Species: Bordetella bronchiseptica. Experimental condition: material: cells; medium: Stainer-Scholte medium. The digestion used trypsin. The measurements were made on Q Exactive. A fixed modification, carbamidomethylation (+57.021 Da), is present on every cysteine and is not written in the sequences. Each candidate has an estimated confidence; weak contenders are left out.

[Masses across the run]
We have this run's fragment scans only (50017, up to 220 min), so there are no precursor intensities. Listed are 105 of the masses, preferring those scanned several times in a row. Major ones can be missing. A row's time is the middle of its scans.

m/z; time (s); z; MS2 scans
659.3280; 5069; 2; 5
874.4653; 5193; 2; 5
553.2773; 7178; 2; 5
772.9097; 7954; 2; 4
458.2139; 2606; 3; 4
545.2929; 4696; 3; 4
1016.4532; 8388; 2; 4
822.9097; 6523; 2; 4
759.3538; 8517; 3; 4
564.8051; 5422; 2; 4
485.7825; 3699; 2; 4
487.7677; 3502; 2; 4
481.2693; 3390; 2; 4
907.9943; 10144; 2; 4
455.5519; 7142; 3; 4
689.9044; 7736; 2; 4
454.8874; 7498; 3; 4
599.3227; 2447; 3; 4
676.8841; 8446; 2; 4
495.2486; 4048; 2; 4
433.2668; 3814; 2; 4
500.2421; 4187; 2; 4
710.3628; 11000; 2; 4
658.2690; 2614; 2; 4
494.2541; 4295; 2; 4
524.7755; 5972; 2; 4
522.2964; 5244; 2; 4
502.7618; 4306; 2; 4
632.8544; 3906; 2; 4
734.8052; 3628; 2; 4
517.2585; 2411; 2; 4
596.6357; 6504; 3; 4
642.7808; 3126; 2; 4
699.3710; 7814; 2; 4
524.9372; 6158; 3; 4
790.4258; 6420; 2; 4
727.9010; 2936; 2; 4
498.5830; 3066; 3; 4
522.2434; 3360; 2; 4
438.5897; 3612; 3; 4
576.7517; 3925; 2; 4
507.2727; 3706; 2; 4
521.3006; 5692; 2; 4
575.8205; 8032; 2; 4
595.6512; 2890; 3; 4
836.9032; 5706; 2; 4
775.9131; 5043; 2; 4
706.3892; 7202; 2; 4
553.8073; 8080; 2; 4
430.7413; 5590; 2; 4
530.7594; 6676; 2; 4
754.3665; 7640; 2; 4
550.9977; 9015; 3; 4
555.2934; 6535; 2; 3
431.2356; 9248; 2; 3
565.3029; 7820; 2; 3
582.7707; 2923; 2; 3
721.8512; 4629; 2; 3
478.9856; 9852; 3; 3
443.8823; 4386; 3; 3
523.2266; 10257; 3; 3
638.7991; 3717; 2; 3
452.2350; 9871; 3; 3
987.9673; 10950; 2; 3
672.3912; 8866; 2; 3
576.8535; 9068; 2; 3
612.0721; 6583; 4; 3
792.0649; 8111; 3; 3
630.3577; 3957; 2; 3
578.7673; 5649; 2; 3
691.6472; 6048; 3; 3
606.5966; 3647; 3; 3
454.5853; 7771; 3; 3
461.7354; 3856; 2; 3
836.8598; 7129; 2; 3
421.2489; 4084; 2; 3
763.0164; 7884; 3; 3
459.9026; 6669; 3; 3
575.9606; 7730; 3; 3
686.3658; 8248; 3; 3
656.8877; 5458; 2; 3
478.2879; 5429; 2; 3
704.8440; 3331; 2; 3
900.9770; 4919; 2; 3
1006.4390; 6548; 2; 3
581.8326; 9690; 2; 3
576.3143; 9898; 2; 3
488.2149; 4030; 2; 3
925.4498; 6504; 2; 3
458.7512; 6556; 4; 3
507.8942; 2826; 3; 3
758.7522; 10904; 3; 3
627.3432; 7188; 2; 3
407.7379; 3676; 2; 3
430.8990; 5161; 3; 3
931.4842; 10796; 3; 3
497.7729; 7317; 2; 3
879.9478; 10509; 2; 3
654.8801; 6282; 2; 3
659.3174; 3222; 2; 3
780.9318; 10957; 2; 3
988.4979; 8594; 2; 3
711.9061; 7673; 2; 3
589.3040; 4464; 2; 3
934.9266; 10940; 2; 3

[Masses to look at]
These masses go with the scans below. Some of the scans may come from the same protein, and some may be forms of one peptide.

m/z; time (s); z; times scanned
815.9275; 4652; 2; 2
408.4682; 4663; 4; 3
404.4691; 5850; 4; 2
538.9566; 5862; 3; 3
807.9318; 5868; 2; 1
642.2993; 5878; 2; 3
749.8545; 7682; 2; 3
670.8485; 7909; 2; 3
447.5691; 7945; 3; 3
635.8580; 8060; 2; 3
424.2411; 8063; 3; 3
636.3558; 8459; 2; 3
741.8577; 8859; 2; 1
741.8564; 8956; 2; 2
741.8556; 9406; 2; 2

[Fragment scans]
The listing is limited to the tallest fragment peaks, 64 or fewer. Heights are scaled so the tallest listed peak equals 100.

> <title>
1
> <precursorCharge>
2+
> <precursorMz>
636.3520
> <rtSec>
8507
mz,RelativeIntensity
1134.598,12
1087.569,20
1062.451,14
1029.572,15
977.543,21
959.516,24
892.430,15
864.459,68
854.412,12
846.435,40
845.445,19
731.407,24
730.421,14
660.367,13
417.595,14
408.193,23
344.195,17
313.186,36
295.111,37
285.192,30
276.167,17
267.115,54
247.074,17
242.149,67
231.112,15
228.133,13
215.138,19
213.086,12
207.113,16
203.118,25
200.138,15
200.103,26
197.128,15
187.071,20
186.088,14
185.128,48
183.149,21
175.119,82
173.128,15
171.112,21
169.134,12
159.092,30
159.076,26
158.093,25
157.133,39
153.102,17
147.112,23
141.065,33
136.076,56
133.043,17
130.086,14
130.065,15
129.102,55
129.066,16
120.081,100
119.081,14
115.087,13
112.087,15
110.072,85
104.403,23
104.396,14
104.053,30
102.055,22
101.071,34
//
Matched peaks:
ion	m/z
y1	175.119
y2	276.167
y6	660.367
y7	731.407
y8	846.435
y9	959.516
y11	1087.569
b2	185.128
b3	242.149
b4	313.186
y1-NH3	158.093
a2	157.133
a4	285.192
int. AGA	200.103
imm R-NH3	112.087
Best candidate: LAGAIDAAIAQ[Deamidated]TR (probable, 95%)

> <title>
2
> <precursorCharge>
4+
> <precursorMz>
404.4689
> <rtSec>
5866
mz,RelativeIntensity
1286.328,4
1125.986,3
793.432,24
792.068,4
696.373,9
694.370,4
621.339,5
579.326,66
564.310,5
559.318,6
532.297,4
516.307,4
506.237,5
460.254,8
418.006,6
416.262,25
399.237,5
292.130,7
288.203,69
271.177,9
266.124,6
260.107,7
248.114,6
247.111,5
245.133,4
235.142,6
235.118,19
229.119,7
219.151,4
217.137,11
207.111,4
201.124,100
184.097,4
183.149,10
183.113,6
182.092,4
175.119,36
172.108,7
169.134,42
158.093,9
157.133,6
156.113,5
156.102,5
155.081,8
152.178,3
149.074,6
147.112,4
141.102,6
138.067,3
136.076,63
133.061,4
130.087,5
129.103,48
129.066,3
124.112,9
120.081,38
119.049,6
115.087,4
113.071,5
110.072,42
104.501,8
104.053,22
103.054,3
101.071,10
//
Matched peaks:
ion	m/z
y1	175.119
y2	288.203
y4	460.254
y5	559.318
y6	696.373
y7	793.432
b2	245.133
y1-NH3	158.093
y2-NH3	271.177
a2	217.137
int. GAH	266.124
int. PHVGD	506.237
imm Q	101.071
imm M	104.053
imm H	110.072
Best candidate: LMQALGAHPHVGDIR (confident, 99%)

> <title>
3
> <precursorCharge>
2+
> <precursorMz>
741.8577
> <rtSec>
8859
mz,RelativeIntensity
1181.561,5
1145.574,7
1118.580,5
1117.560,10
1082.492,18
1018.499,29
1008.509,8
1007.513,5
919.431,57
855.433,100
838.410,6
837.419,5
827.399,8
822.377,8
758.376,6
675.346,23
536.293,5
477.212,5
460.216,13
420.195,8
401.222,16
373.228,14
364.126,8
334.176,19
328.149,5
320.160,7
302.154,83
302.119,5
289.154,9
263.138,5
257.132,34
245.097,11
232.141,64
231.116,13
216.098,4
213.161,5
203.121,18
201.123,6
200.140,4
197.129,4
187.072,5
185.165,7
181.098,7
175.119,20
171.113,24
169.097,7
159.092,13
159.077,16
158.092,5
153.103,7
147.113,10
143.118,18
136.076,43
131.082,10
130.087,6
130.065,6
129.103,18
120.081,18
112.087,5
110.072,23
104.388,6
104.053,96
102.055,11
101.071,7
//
Matched peaks:
ion	m/z
y1	175.119
y2	232.141
y7	675.346
y8	822.377
y9	919.431
y9++	460.216
y10	1082.492
y11	1181.561
b2	171.113
b3	302.154
b4	401.222
y1-NH3	158.092
y8-CH4SO	758.376
y9-CH4SO	855.433
y10-CH4SO	1018.499
y11-CH4SO	1117.560
b2-H2O	153.103
a2	143.118
a4	373.228
int. GT-CO	131.082
int. GT	159.077
int. MV-CO	203.121
int. GGT	216.098
int. MV	231.116
int. PM[Oxidation]	245.097
int. VY	263.138
int. PM[Oxidation]G	302.119
imm M	104.053
imm R-NH3	112.087
imm Y	136.076
Best candidate: GLMVYPM[Oxidation]GGTIDGR (confident, 99%)

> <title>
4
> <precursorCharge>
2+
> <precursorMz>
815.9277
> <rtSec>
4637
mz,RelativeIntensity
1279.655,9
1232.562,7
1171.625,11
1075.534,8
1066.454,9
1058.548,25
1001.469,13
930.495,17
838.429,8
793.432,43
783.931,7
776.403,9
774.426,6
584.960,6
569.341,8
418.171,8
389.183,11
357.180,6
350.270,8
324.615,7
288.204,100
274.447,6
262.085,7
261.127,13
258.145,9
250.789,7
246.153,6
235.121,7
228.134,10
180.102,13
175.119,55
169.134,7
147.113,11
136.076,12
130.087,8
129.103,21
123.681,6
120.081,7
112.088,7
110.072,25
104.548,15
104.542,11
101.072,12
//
Against scan 2, this peptide measures about 15.99 Da heavier. Recurring here: scan 2's y1, y2 and y7. Shifted by that mass: scan 2's b2 to 261.127.
Matched peaks:
ion	m/z
y1	175.119
y2	288.204
y7	793.432
y8	930.495
y10	1058.548
b2	261.127
b3	389.183
b8	838.429
b11	1171.625
y7-NH3	776.403
b8-CH4SO	774.426
b13-CH4SO	1279.655
p-CH4SO++	783.931
int. HP	235.121
imm Q	101.072
imm H	110.072
imm R-NH3	112.088
Best candidate: LM[Oxidation]QALGAHPHVGDIR (confident, 99%)

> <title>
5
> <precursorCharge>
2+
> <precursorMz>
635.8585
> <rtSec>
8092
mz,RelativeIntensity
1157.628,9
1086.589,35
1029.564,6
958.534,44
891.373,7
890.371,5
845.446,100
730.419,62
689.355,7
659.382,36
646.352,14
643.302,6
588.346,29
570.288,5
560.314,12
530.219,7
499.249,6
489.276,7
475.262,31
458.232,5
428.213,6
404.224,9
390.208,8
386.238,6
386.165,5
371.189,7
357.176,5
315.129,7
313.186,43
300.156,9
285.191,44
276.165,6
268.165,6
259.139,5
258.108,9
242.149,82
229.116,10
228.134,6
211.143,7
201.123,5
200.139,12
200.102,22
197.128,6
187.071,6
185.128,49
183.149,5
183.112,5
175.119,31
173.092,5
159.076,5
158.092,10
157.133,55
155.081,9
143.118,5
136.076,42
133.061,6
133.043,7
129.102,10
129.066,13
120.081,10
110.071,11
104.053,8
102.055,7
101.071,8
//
Against scan 1, the neutral mass is about 0.99 Da lighter. The peaks in common include that scan's b2, b3, b4, y1 and y2. Moved by the same mass: that scan's y6 to 659.382, y7 to 730.419, y8 to 845.446, y9 to 958.534, y11 to 1086.589.
Matched peaks:
ion	m/z
y1	175.119
y2	276.165
y3	404.224
y4	475.262
y5	588.346
y6	659.382
y7	730.419
y8	845.446
y9	958.534
y10	1029.564
y11	1086.589
y12	1157.628
b2	185.128
b3	242.149
b4	313.186
y1-NH3	158.092
y2-NH3	259.139
y4-NH3	458.232
a2	157.133
a4	285.191
int. AG	129.066
int. DA-CO	159.076
int. DA	187.071
int. AQ	200.102
int. ID-CO	201.123
int. ID	229.116
int. DAA	258.108
int. AID	300.156
int. GAID	357.176
int. AIDA	371.189
imm Q	101.071
Best candidate: LAGAIDAAIAQTR (confident, 99%)

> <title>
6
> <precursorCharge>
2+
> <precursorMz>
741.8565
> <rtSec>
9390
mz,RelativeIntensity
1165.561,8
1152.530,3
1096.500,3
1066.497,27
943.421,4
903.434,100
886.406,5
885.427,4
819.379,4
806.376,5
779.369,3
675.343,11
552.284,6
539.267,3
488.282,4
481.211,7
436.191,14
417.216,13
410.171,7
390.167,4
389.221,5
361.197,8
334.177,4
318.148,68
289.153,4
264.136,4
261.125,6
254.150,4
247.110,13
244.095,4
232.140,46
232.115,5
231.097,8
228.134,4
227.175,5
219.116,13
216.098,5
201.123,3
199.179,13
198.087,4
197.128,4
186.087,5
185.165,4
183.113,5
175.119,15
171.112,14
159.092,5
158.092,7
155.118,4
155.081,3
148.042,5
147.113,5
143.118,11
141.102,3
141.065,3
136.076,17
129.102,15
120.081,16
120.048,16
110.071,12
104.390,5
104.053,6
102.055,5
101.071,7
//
Same precursor as scan 3, but 9 min later. A modification may sit on another residue here, which would move the fragments between the two sites. Shared peaks include that scan's b2, y1, y2 and y7.
Matched peaks:
ion	m/z
y1	175.119
y2	232.140
y7	675.343
y8	806.376
y9	903.434
y10	1066.497
y11	1165.561
b2	171.112
b3	318.148
b4	417.216
y1-NH3	158.092
y9-H2O	885.427
y9-NH3	886.406
b3-CH4SO	254.150
a2	143.118
a4	389.221
int. GGT-H2O	198.087
int. GGT	216.098
int. M[Oxidation]V-CO	219.116
int. M[Oxidation]V	247.110
int. LM[Oxidation]	261.125
int. M[Oxidation]VY	410.171
imm M	104.053
imm Y	136.076
Best candidate: GLM[Oxidation]VYPMGGTIDGR (confident, 99%)

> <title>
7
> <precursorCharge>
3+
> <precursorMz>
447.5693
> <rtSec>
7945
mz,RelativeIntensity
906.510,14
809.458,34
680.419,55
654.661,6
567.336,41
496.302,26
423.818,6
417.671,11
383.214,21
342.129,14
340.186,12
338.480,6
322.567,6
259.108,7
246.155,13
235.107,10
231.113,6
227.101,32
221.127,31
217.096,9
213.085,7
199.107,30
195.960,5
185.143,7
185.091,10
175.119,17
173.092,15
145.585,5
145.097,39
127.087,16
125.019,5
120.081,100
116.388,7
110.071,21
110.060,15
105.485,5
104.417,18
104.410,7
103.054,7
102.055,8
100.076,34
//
Matched peaks:
ion	m/z
y1	175.119
y2	246.155
y3	383.214
y4	496.302
y5	567.336
y6	680.419
y7	809.458
y8	906.510
b2	173.092
a2	145.097
int. DP-CO	185.091
int. PE-CO	199.107
int. DP	213.085
int. PE	227.101
int. PEL	340.186
int. DPE	342.129
imm E	102.055
imm H	110.071
imm F	120.081
Best candidate: ATFDPELALHAR (confident, 99%)

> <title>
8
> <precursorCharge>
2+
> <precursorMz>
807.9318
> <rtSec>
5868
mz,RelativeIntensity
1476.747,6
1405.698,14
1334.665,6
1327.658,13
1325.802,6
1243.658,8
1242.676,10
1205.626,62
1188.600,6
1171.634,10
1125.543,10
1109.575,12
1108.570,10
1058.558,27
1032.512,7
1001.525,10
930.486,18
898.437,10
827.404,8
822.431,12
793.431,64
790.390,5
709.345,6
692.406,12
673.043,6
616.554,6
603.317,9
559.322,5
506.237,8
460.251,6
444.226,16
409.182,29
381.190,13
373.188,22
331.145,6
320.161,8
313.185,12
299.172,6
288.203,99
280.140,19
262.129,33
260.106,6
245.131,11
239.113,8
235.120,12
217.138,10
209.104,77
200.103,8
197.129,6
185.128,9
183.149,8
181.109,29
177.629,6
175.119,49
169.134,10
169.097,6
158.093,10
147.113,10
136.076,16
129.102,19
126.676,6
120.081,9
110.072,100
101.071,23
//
Same neutral mass as scan 2, at another charge and at about the same time. Shared peaks include scan 2's b2, y1, y2, y4, y5 and y7.
Matched peaks:
ion	m/z
y1	175.119
y2	288.203
y4	460.251
y5	559.322
y7	793.431
y8	930.486
y9	1001.525
y10	1058.558
y11	1171.634
y12	1242.676
b2	245.131
b3	373.188
b4	444.226
b8	822.431
b13	1327.658
y1-NH3	158.093
a2	217.138
int. AH-CO	181.109
int. AL	185.128
int. QA	200.103
int. AH	209.104
int. HP	235.120
int. MQ	260.106
int. QAL	313.185
int. MQA	331.145
int. HVGD	409.182
int. PHVGD	506.237
imm Q	101.071
imm H	110.072
Best candidate: LMQALGAHPHVGDIR (confident, 99%)

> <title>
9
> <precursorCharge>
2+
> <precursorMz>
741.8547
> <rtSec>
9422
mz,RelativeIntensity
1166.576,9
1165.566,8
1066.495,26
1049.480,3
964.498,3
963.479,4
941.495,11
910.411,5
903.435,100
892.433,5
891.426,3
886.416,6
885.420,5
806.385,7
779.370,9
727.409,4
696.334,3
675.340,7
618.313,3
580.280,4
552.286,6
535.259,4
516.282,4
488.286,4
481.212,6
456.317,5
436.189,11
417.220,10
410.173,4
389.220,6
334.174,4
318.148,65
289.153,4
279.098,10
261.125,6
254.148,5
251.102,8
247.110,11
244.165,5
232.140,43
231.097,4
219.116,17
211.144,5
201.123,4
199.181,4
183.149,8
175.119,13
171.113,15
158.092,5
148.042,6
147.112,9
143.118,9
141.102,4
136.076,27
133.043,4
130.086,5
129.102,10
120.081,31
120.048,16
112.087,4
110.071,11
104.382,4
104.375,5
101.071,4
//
The same precursor as scan 6. The peaks in common include that scan's b4, y1, y2, y7, y8, y9, y10 and y11.
Matched peaks:
ion	m/z
y1	175.119
y2	232.140
y7	675.340
y8	806.385
y9	903.435
y10	1066.495
y11	1165.566
b2	171.113
b3	318.148
b4	417.220
b5	580.280
y1-NH3	158.092
y9-H2O	885.420
y9-NH3	886.416
y10-NH3	1049.480
b3-CH4SO	254.148
b5-CH4SO	516.282
a2	143.118
a4	389.220
a5	552.286
int. M[Oxidation]V-CO	219.116
int. M[Oxidation]V	247.110
int. LM[Oxidation]	261.125
int. M[Oxidation]VY	410.173
imm R-NH3	112.087
imm Y	136.076
y11 isotope	1166.576
Best candidate: GLM[Oxidation]VYPMGGTIDGR (confident, 99%)

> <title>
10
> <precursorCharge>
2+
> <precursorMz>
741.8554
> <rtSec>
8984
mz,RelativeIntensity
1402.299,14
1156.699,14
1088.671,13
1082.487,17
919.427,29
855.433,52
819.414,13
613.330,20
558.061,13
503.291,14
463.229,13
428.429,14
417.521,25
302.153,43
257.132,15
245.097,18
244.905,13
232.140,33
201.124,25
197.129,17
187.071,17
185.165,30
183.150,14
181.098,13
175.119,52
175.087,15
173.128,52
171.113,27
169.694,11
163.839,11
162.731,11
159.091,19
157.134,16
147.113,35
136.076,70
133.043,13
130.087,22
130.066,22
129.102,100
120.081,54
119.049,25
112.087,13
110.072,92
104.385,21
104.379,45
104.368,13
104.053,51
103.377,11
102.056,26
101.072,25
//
Same precursor as scan 9, but 7 min earlier. A modification may sit on another residue here, which would move the fragments between the two sites. Recurring here: that scan's b2, y1 and y2.
Matched peaks:
ion	m/z
y1	175.119
y2	232.140
y9	919.427
y10	1082.487
b2	171.113
b3	302.153
y9-CH4SO	855.433
imm M	104.053
imm R-NH3	112.087
imm Y	136.076
Best candidate: GLMVYPM[Oxidation]GGTIDGR (probable, 90%)

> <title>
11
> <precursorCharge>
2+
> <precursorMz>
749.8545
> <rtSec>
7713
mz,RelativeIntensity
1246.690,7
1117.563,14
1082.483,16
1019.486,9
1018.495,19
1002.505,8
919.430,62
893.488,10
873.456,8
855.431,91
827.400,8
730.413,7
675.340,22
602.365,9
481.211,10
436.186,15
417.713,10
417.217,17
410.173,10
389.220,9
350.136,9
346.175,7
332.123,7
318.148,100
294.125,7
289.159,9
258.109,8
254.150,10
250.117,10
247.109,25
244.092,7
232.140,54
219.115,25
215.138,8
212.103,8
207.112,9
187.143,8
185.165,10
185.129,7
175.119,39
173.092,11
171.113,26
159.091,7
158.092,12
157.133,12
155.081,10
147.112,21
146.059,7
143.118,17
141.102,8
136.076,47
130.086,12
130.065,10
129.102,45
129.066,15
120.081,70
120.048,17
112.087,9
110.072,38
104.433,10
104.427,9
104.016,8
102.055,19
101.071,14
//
Compared with scan 3, the neutral mass is about 15.99 Da heavier. Recurring here: that scan's b2, y1, y2, y7, y9 and y10. Moved by the same mass: scan 3's b3 to 318.148, b4 to 417.217.
Matched peaks:
ion	m/z
y1	175.119
y2	232.140
y7	675.340
y9	919.430
y10	1082.483
b2	171.113
b3	318.148
b4	417.217
y1-NH3	158.092
y9-CH4SO	855.431
y10-CH4SO	1018.495
y11-CH4SO	1117.563
b3-CH4SO	254.150
a2	143.118
a4	389.220
int. M[Oxidation]VY	410.173
imm R-NH3	112.087
imm Y	136.076
Best candidate: GLM[Oxidation]VYPM[Oxidation]GGTIDGR (confident, 99%)

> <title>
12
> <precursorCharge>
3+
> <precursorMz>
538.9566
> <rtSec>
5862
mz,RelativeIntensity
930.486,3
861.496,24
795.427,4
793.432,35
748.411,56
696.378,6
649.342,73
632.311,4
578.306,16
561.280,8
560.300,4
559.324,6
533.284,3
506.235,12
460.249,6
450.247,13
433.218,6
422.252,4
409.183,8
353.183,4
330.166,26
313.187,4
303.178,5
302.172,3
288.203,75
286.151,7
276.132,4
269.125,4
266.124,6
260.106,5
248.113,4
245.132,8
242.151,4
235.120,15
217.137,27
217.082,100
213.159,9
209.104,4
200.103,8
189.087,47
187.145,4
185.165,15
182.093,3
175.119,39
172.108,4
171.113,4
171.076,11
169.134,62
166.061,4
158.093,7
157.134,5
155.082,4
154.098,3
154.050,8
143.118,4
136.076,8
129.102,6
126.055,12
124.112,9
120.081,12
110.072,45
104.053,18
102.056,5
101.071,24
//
The same neutral mass as scan 8, at another charge and at about the same time. The peaks in common include that scan's b2, y1, y2, y4, y5, y7 and y8.
Matched peaks:
ion	m/z
y1	175.119
y2	288.203
y4	460.249
y5	559.324
y6	696.378
y7	793.432
y8	930.486
b2	245.132
b11++	578.306
y1-NH3	158.093
a2	217.137
p-NH3+++	533.284
int. ALG	242.151
int. GAH	266.124
int. QAL	313.187
int. HVGD	409.183
int. PHVGD	506.235
imm Q	101.071
imm M	104.053
imm H	110.072
Best candidate: LMQALGAHPHVGDIR (confident, 99%)

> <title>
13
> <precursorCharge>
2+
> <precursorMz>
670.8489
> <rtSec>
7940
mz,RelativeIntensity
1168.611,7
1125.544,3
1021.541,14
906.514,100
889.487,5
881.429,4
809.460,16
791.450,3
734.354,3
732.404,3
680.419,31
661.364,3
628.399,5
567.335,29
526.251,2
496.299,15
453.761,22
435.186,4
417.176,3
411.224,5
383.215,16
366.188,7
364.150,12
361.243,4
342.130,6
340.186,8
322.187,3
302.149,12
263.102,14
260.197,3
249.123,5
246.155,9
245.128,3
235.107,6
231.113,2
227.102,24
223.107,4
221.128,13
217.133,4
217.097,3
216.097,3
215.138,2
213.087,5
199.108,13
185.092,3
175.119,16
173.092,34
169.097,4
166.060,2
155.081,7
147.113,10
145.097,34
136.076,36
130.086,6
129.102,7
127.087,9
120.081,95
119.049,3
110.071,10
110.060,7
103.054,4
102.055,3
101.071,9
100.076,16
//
The same neutral mass as scan 7, in a different charge state and at about the same time. Recurring here: scan 7's y1, y2, y3, y4, y5, y6, y7 and y8.
Matched peaks:
ion	m/z
y1	175.119
y2	246.155
y3	383.215
y4	496.299
y5	567.335
y6	680.419
y7	809.460
y8	906.514
y8++	453.761
y9	1021.541
y10	1168.611
b2	173.092
b4	435.186
y3-NH3	366.188
y7-H2O	791.450
y8-NH3	889.487
b2-H2O	155.081
b3-H2O	302.149
b4-H2O	417.176
a2	145.097
int. DP-CO	185.092
int. PE-CO	199.108
int. DP	213.087
int. TF-CO	221.128
int. PE	227.102
int. TF-H2O	231.113
int. FD-CO	235.107
int. TF	249.123
int. FD	263.102
int. ALH	322.187
int. PEL	340.186
int. DPE	342.130
int. TFD	364.150
int. PELA	411.224
int. PELALH	661.364
imm E	102.055
imm H	110.071
imm F	120.081
Best candidate: ATFDPELALHAR (confident, 99%)

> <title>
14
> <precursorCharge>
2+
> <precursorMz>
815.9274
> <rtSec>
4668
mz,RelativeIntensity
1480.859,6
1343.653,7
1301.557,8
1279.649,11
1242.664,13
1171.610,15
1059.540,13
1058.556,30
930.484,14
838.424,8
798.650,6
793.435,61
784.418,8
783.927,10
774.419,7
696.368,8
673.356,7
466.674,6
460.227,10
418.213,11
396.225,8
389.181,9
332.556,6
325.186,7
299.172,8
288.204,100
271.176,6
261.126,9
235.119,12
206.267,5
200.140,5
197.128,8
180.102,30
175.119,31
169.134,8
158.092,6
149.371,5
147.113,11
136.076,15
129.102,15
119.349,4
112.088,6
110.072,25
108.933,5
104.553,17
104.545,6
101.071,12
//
The same precursor as scan 4. Shared peaks include that scan's b3, b8, b11, y1, y2, y7, y8 and y10.
Matched peaks:
ion	m/z
y1	175.119
y2	288.204
y6	696.368
y7	793.435
y8	930.484
y10	1058.556
y12	1242.664
b2	261.126
b3	389.181
b4	460.227
b8	838.424
b11	1171.610
b13	1343.653
y1-NH3	158.092
y2-NH3	271.176
b2-CH4SO	197.128
b3-CH4SO	325.186
b4-CH4SO	396.225
b13-CH4SO	1279.649
p-CH4SO++	783.927
int. HP	235.119
imm Q	101.071
imm H	110.072
imm R-NH3	112.088
Best candidate: LM[Oxidation]QALGAHPHVGDIR (confident, 99%)

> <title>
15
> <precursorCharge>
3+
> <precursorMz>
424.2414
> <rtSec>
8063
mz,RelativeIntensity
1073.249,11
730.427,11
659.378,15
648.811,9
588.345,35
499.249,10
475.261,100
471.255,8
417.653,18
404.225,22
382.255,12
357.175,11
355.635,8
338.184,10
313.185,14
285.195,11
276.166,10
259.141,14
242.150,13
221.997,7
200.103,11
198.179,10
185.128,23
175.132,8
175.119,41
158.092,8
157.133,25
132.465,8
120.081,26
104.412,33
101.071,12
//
The same neutral mass as scan 5, in a different charge state and at about the same time. The peaks in common include that scan's b4, y1, y2, y3, y4, y5, y6 and y7.
Matched peaks:
ion	m/z
y1	175.119
y2	276.166
y3	404.225
y4	475.261
y5	588.345
y6	659.378
y7	730.427
b2	185.128
b3	242.150
b4	313.185
y1-NH3	158.092
y2-NH3	259.141
y9-NH3++	471.255
a2	157.133
int. AQ	200.103
int. GAID	357.175
imm Q	101.071
Best candidate: LAGAIDAAIAQTR (confident, 99%)

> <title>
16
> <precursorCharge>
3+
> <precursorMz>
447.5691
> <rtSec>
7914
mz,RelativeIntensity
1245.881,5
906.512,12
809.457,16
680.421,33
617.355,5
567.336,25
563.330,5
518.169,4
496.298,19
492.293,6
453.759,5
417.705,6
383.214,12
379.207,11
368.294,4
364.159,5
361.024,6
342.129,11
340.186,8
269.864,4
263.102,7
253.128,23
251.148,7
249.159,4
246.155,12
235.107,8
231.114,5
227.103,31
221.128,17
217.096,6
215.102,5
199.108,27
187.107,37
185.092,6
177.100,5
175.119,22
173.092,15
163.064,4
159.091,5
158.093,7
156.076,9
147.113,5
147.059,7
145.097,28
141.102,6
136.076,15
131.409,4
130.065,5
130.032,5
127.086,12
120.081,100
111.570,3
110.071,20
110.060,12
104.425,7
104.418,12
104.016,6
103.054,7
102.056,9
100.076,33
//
The same precursor as scan 7. Recurring here: that scan's y1, y2, y3, y4, y5, y6, y7 and y8.
Matched peaks:
ion	m/z
y1	175.119
y2	246.155
y3	383.214
y4	496.298
y5	567.336
y6	680.421
y7	809.457
y8	906.512
y8++	453.759
b2	173.092
y1-NH3	158.093
a2	145.097
int. PE-CO	199.108
int. PE	227.103
int. FD-CO	235.107
int. LH	251.148
int. FD	263.102
int. PEL	340.186
int. DPE	342.129
imm E	102.056
imm H	110.071
imm F	120.081
Best candidate: ATFDPELALHAR (confident, 99%)

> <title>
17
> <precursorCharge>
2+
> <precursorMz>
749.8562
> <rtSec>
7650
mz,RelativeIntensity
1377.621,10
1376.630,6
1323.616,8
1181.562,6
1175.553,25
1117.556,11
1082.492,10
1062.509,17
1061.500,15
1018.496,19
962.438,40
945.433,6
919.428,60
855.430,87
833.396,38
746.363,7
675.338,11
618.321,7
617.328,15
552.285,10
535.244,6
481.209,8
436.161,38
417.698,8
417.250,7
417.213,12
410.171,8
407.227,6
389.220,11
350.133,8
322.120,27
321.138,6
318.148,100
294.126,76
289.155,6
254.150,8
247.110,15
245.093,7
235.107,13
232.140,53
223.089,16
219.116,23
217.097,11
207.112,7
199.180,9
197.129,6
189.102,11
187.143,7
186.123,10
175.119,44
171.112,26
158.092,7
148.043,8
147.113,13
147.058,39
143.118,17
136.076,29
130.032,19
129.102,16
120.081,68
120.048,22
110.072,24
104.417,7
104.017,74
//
Same precursor as scan 11. The peaks in common include scan 11's b2, b3, b4, y1, y2, y7, y9 and y10.
Matched peaks:
ion	m/z
y1	175.119
y2	232.140
y6	618.321
y7	675.338
y9	919.428
y10	1082.492
y11	1181.562
b2	171.112
b3	318.148
b4	417.213
y1-NH3	158.092
y9-CH4SO	855.430
y10-CH4SO	1018.496
y11-CH4SO	1117.556
b3-CH4SO	254.150
a2	143.118
a4	389.220
int. M[Oxidation]VY	410.171
imm Y	136.076
Best candidate: GLM[Oxidation]VYPM[Oxidation]GGTIDGR (confident, 99%)

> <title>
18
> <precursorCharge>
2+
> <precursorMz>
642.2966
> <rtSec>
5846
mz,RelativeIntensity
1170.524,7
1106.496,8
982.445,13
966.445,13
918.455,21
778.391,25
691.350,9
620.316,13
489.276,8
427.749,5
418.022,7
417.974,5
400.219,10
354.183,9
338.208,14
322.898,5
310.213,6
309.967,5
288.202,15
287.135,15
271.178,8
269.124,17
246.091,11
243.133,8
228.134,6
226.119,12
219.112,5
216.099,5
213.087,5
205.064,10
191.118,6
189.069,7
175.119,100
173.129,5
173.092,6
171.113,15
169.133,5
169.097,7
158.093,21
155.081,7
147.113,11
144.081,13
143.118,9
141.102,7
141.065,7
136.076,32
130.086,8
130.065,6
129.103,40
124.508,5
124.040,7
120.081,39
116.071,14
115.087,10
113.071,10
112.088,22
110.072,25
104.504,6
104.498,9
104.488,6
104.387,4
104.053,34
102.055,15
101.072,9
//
Matched peaks: none made
Best candidate: unassigned

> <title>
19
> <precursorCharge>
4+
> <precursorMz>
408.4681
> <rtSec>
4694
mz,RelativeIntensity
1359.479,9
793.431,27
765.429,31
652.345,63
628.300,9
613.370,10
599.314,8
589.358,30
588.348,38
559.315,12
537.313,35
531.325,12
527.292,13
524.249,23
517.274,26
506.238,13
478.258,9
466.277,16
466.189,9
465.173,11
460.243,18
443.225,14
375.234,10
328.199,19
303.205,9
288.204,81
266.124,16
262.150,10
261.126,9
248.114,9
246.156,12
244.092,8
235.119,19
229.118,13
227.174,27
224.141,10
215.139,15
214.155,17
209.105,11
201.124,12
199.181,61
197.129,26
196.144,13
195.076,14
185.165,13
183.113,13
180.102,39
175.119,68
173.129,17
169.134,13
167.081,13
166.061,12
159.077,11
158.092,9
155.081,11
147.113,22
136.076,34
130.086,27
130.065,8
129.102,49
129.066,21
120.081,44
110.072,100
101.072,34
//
Same neutral mass as scan 4, in a different charge state. Recurring here: scan 4's b2, y1, y2 and y7.
Matched peaks:
ion	m/z
y1	175.119
y2	288.204
y4	460.243
y5	559.315
y7	793.431
b2	261.126
y1-NH3	158.092
y4-NH3	443.225
b2-CH4SO	197.129
int. GAH	266.124
int. PHVGD	506.238
imm Q	101.072
imm H	110.072
Best candidate: LM[Oxidation]QALGAHPHVGDIR (probable, 90%)
Probably co-isolated: KAGADGQQLLDAYRK, charge 4, m/z 409.22; its peaks: y1 147.113, b4 328.199, y3 466.277, y4 537.313, b7 628.300, y5 652.345, y6 765.429

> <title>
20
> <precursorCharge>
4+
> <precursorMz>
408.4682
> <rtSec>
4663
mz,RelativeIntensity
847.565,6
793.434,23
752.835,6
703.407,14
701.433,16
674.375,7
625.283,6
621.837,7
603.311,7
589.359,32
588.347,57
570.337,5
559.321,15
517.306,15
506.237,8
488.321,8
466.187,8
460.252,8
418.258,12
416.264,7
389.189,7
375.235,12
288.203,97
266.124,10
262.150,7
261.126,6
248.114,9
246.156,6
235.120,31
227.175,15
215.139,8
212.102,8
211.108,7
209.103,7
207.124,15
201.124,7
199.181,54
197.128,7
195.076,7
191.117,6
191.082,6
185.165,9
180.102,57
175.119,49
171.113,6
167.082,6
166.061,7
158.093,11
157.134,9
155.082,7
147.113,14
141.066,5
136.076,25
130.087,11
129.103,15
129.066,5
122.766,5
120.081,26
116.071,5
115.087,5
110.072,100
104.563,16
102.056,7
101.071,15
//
The same precursor as scan 19. The peaks in common include scan 19's b2, y1, y2, y4, y5 and y7.
Matched peaks:
ion	m/z
y1	175.119
y2	288.203
y4	460.252
y5	559.321
y7	793.434
y12++	621.837
b2	261.126
b3	389.189
y1-NH3	158.093
b2-CH4SO	197.128
int. GAH	266.124
int. PHVGD	506.237
imm Q	101.071
imm H	110.072
Best candidate: LM[Oxidation]QALGAHPHVGDIR (confident, 99%)

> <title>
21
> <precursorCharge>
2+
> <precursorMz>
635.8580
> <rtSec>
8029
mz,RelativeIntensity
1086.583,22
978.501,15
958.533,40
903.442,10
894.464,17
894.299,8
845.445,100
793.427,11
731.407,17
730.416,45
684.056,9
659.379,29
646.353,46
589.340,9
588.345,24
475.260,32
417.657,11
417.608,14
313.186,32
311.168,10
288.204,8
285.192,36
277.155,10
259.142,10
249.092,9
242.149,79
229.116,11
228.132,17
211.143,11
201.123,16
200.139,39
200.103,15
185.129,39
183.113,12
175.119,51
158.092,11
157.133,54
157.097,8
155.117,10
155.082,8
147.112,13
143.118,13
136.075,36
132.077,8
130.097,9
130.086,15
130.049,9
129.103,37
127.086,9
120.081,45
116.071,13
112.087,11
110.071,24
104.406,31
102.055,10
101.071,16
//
Same neutral mass as scan 15, in a different charge state. Shared peaks include that scan's b2, b3, b4, y1, y4, y5, y6 and y7.
Matched peaks:
ion	m/z
y1	175.119
y4	475.260
y5	588.345
y6	659.379
y7	730.416
y8	845.445
y9	958.533
y11	1086.583
b2	185.129
b3	242.149
b4	313.186
y1-NH3	158.092
y2-NH3	259.142
a2	157.133
a4	285.192
int. AQ	200.103
int. ID-CO	201.123
int. ID	229.116
imm Q	101.071
imm R-NH3	112.087
Best candidate: LAGAIDAAIAQTR (confident, 99%)

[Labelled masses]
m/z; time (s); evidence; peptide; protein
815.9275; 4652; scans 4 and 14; LM[Oxidation]QALGAHPHVGDIR; Diaminobutyrate--2-oxoglutarate transaminase (A0A0H3LQL3)
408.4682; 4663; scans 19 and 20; LM[Oxidation]QALGAHPHVGDIR; Diaminobutyrate--2-oxoglutarate transaminase (A0A0H3LQL3)
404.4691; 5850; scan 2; LMQALGAHPHVGDIR; Diaminobutyrate--2-oxoglutarate transaminase (A0A0H3LQL3)
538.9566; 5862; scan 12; LMQALGAHPHVGDIR; Diaminobutyrate--2-oxoglutarate transaminase (A0A0H3LQL3)
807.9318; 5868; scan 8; LMQALGAHPHVGDIR; Diaminobutyrate--2-oxoglutarate transaminase (A0A0H3LQL3)
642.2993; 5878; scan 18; unknown; -
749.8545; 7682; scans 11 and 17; GLM[Oxidation]VYPM[Oxidation]GGTIDGR; Diaminobutyrate--2-oxoglutarate transaminase (A0A0H3LQL3)
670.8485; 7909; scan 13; ATFDPELALHAR; Diaminobutyrate--2-oxoglutarate transaminase (A0A0H3LQL3)
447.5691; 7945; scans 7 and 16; ATFDPELALHAR; Diaminobutyrate--2-oxoglutarate transaminase (A0A0H3LQL3)
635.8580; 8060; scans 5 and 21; LAGAIDAAIAQTR; Diaminobutyrate--2-oxoglutarate transaminase (A0A0H3LQL3)
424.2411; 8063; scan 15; LAGAIDAAIAQTR; Diaminobutyrate--2-oxoglutarate transaminase (A0A0H3LQL3)
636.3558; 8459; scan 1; LAGAIDAAIAQ[Deamidated]TR; Diaminobutyrate--2-oxoglutarate transaminase (A0A0H3LQL3)
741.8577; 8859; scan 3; GLMVYPM[Oxidation]GGTIDGR; Diaminobutyrate--2-oxoglutarate transaminase (A0A0H3LQL3)
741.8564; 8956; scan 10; GLMVYPM[Oxidation]GGTIDGR; Diaminobutyrate--2-oxoglutarate transaminase (A0A0H3LQL3)
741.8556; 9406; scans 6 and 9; GLM[Oxidation]VYPMGGTIDGR; Diaminobutyrate--2-oxoglutarate transaminase (A0A0H3LQL3)

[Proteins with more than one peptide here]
- Scans 1, 2, 3, 4, 5, 6, 7, 8, 9, 10, 11, 12, 13, 14, 15, 16, 17, 19, 20 and 21: 4 peptides of Diaminobutyrate--2-oxoglutarate transaminase (BB3223, A0A0H3LQL3). These scans cover residues 343-357, 375-386, 395-408 and 433-445 of its 446 residues.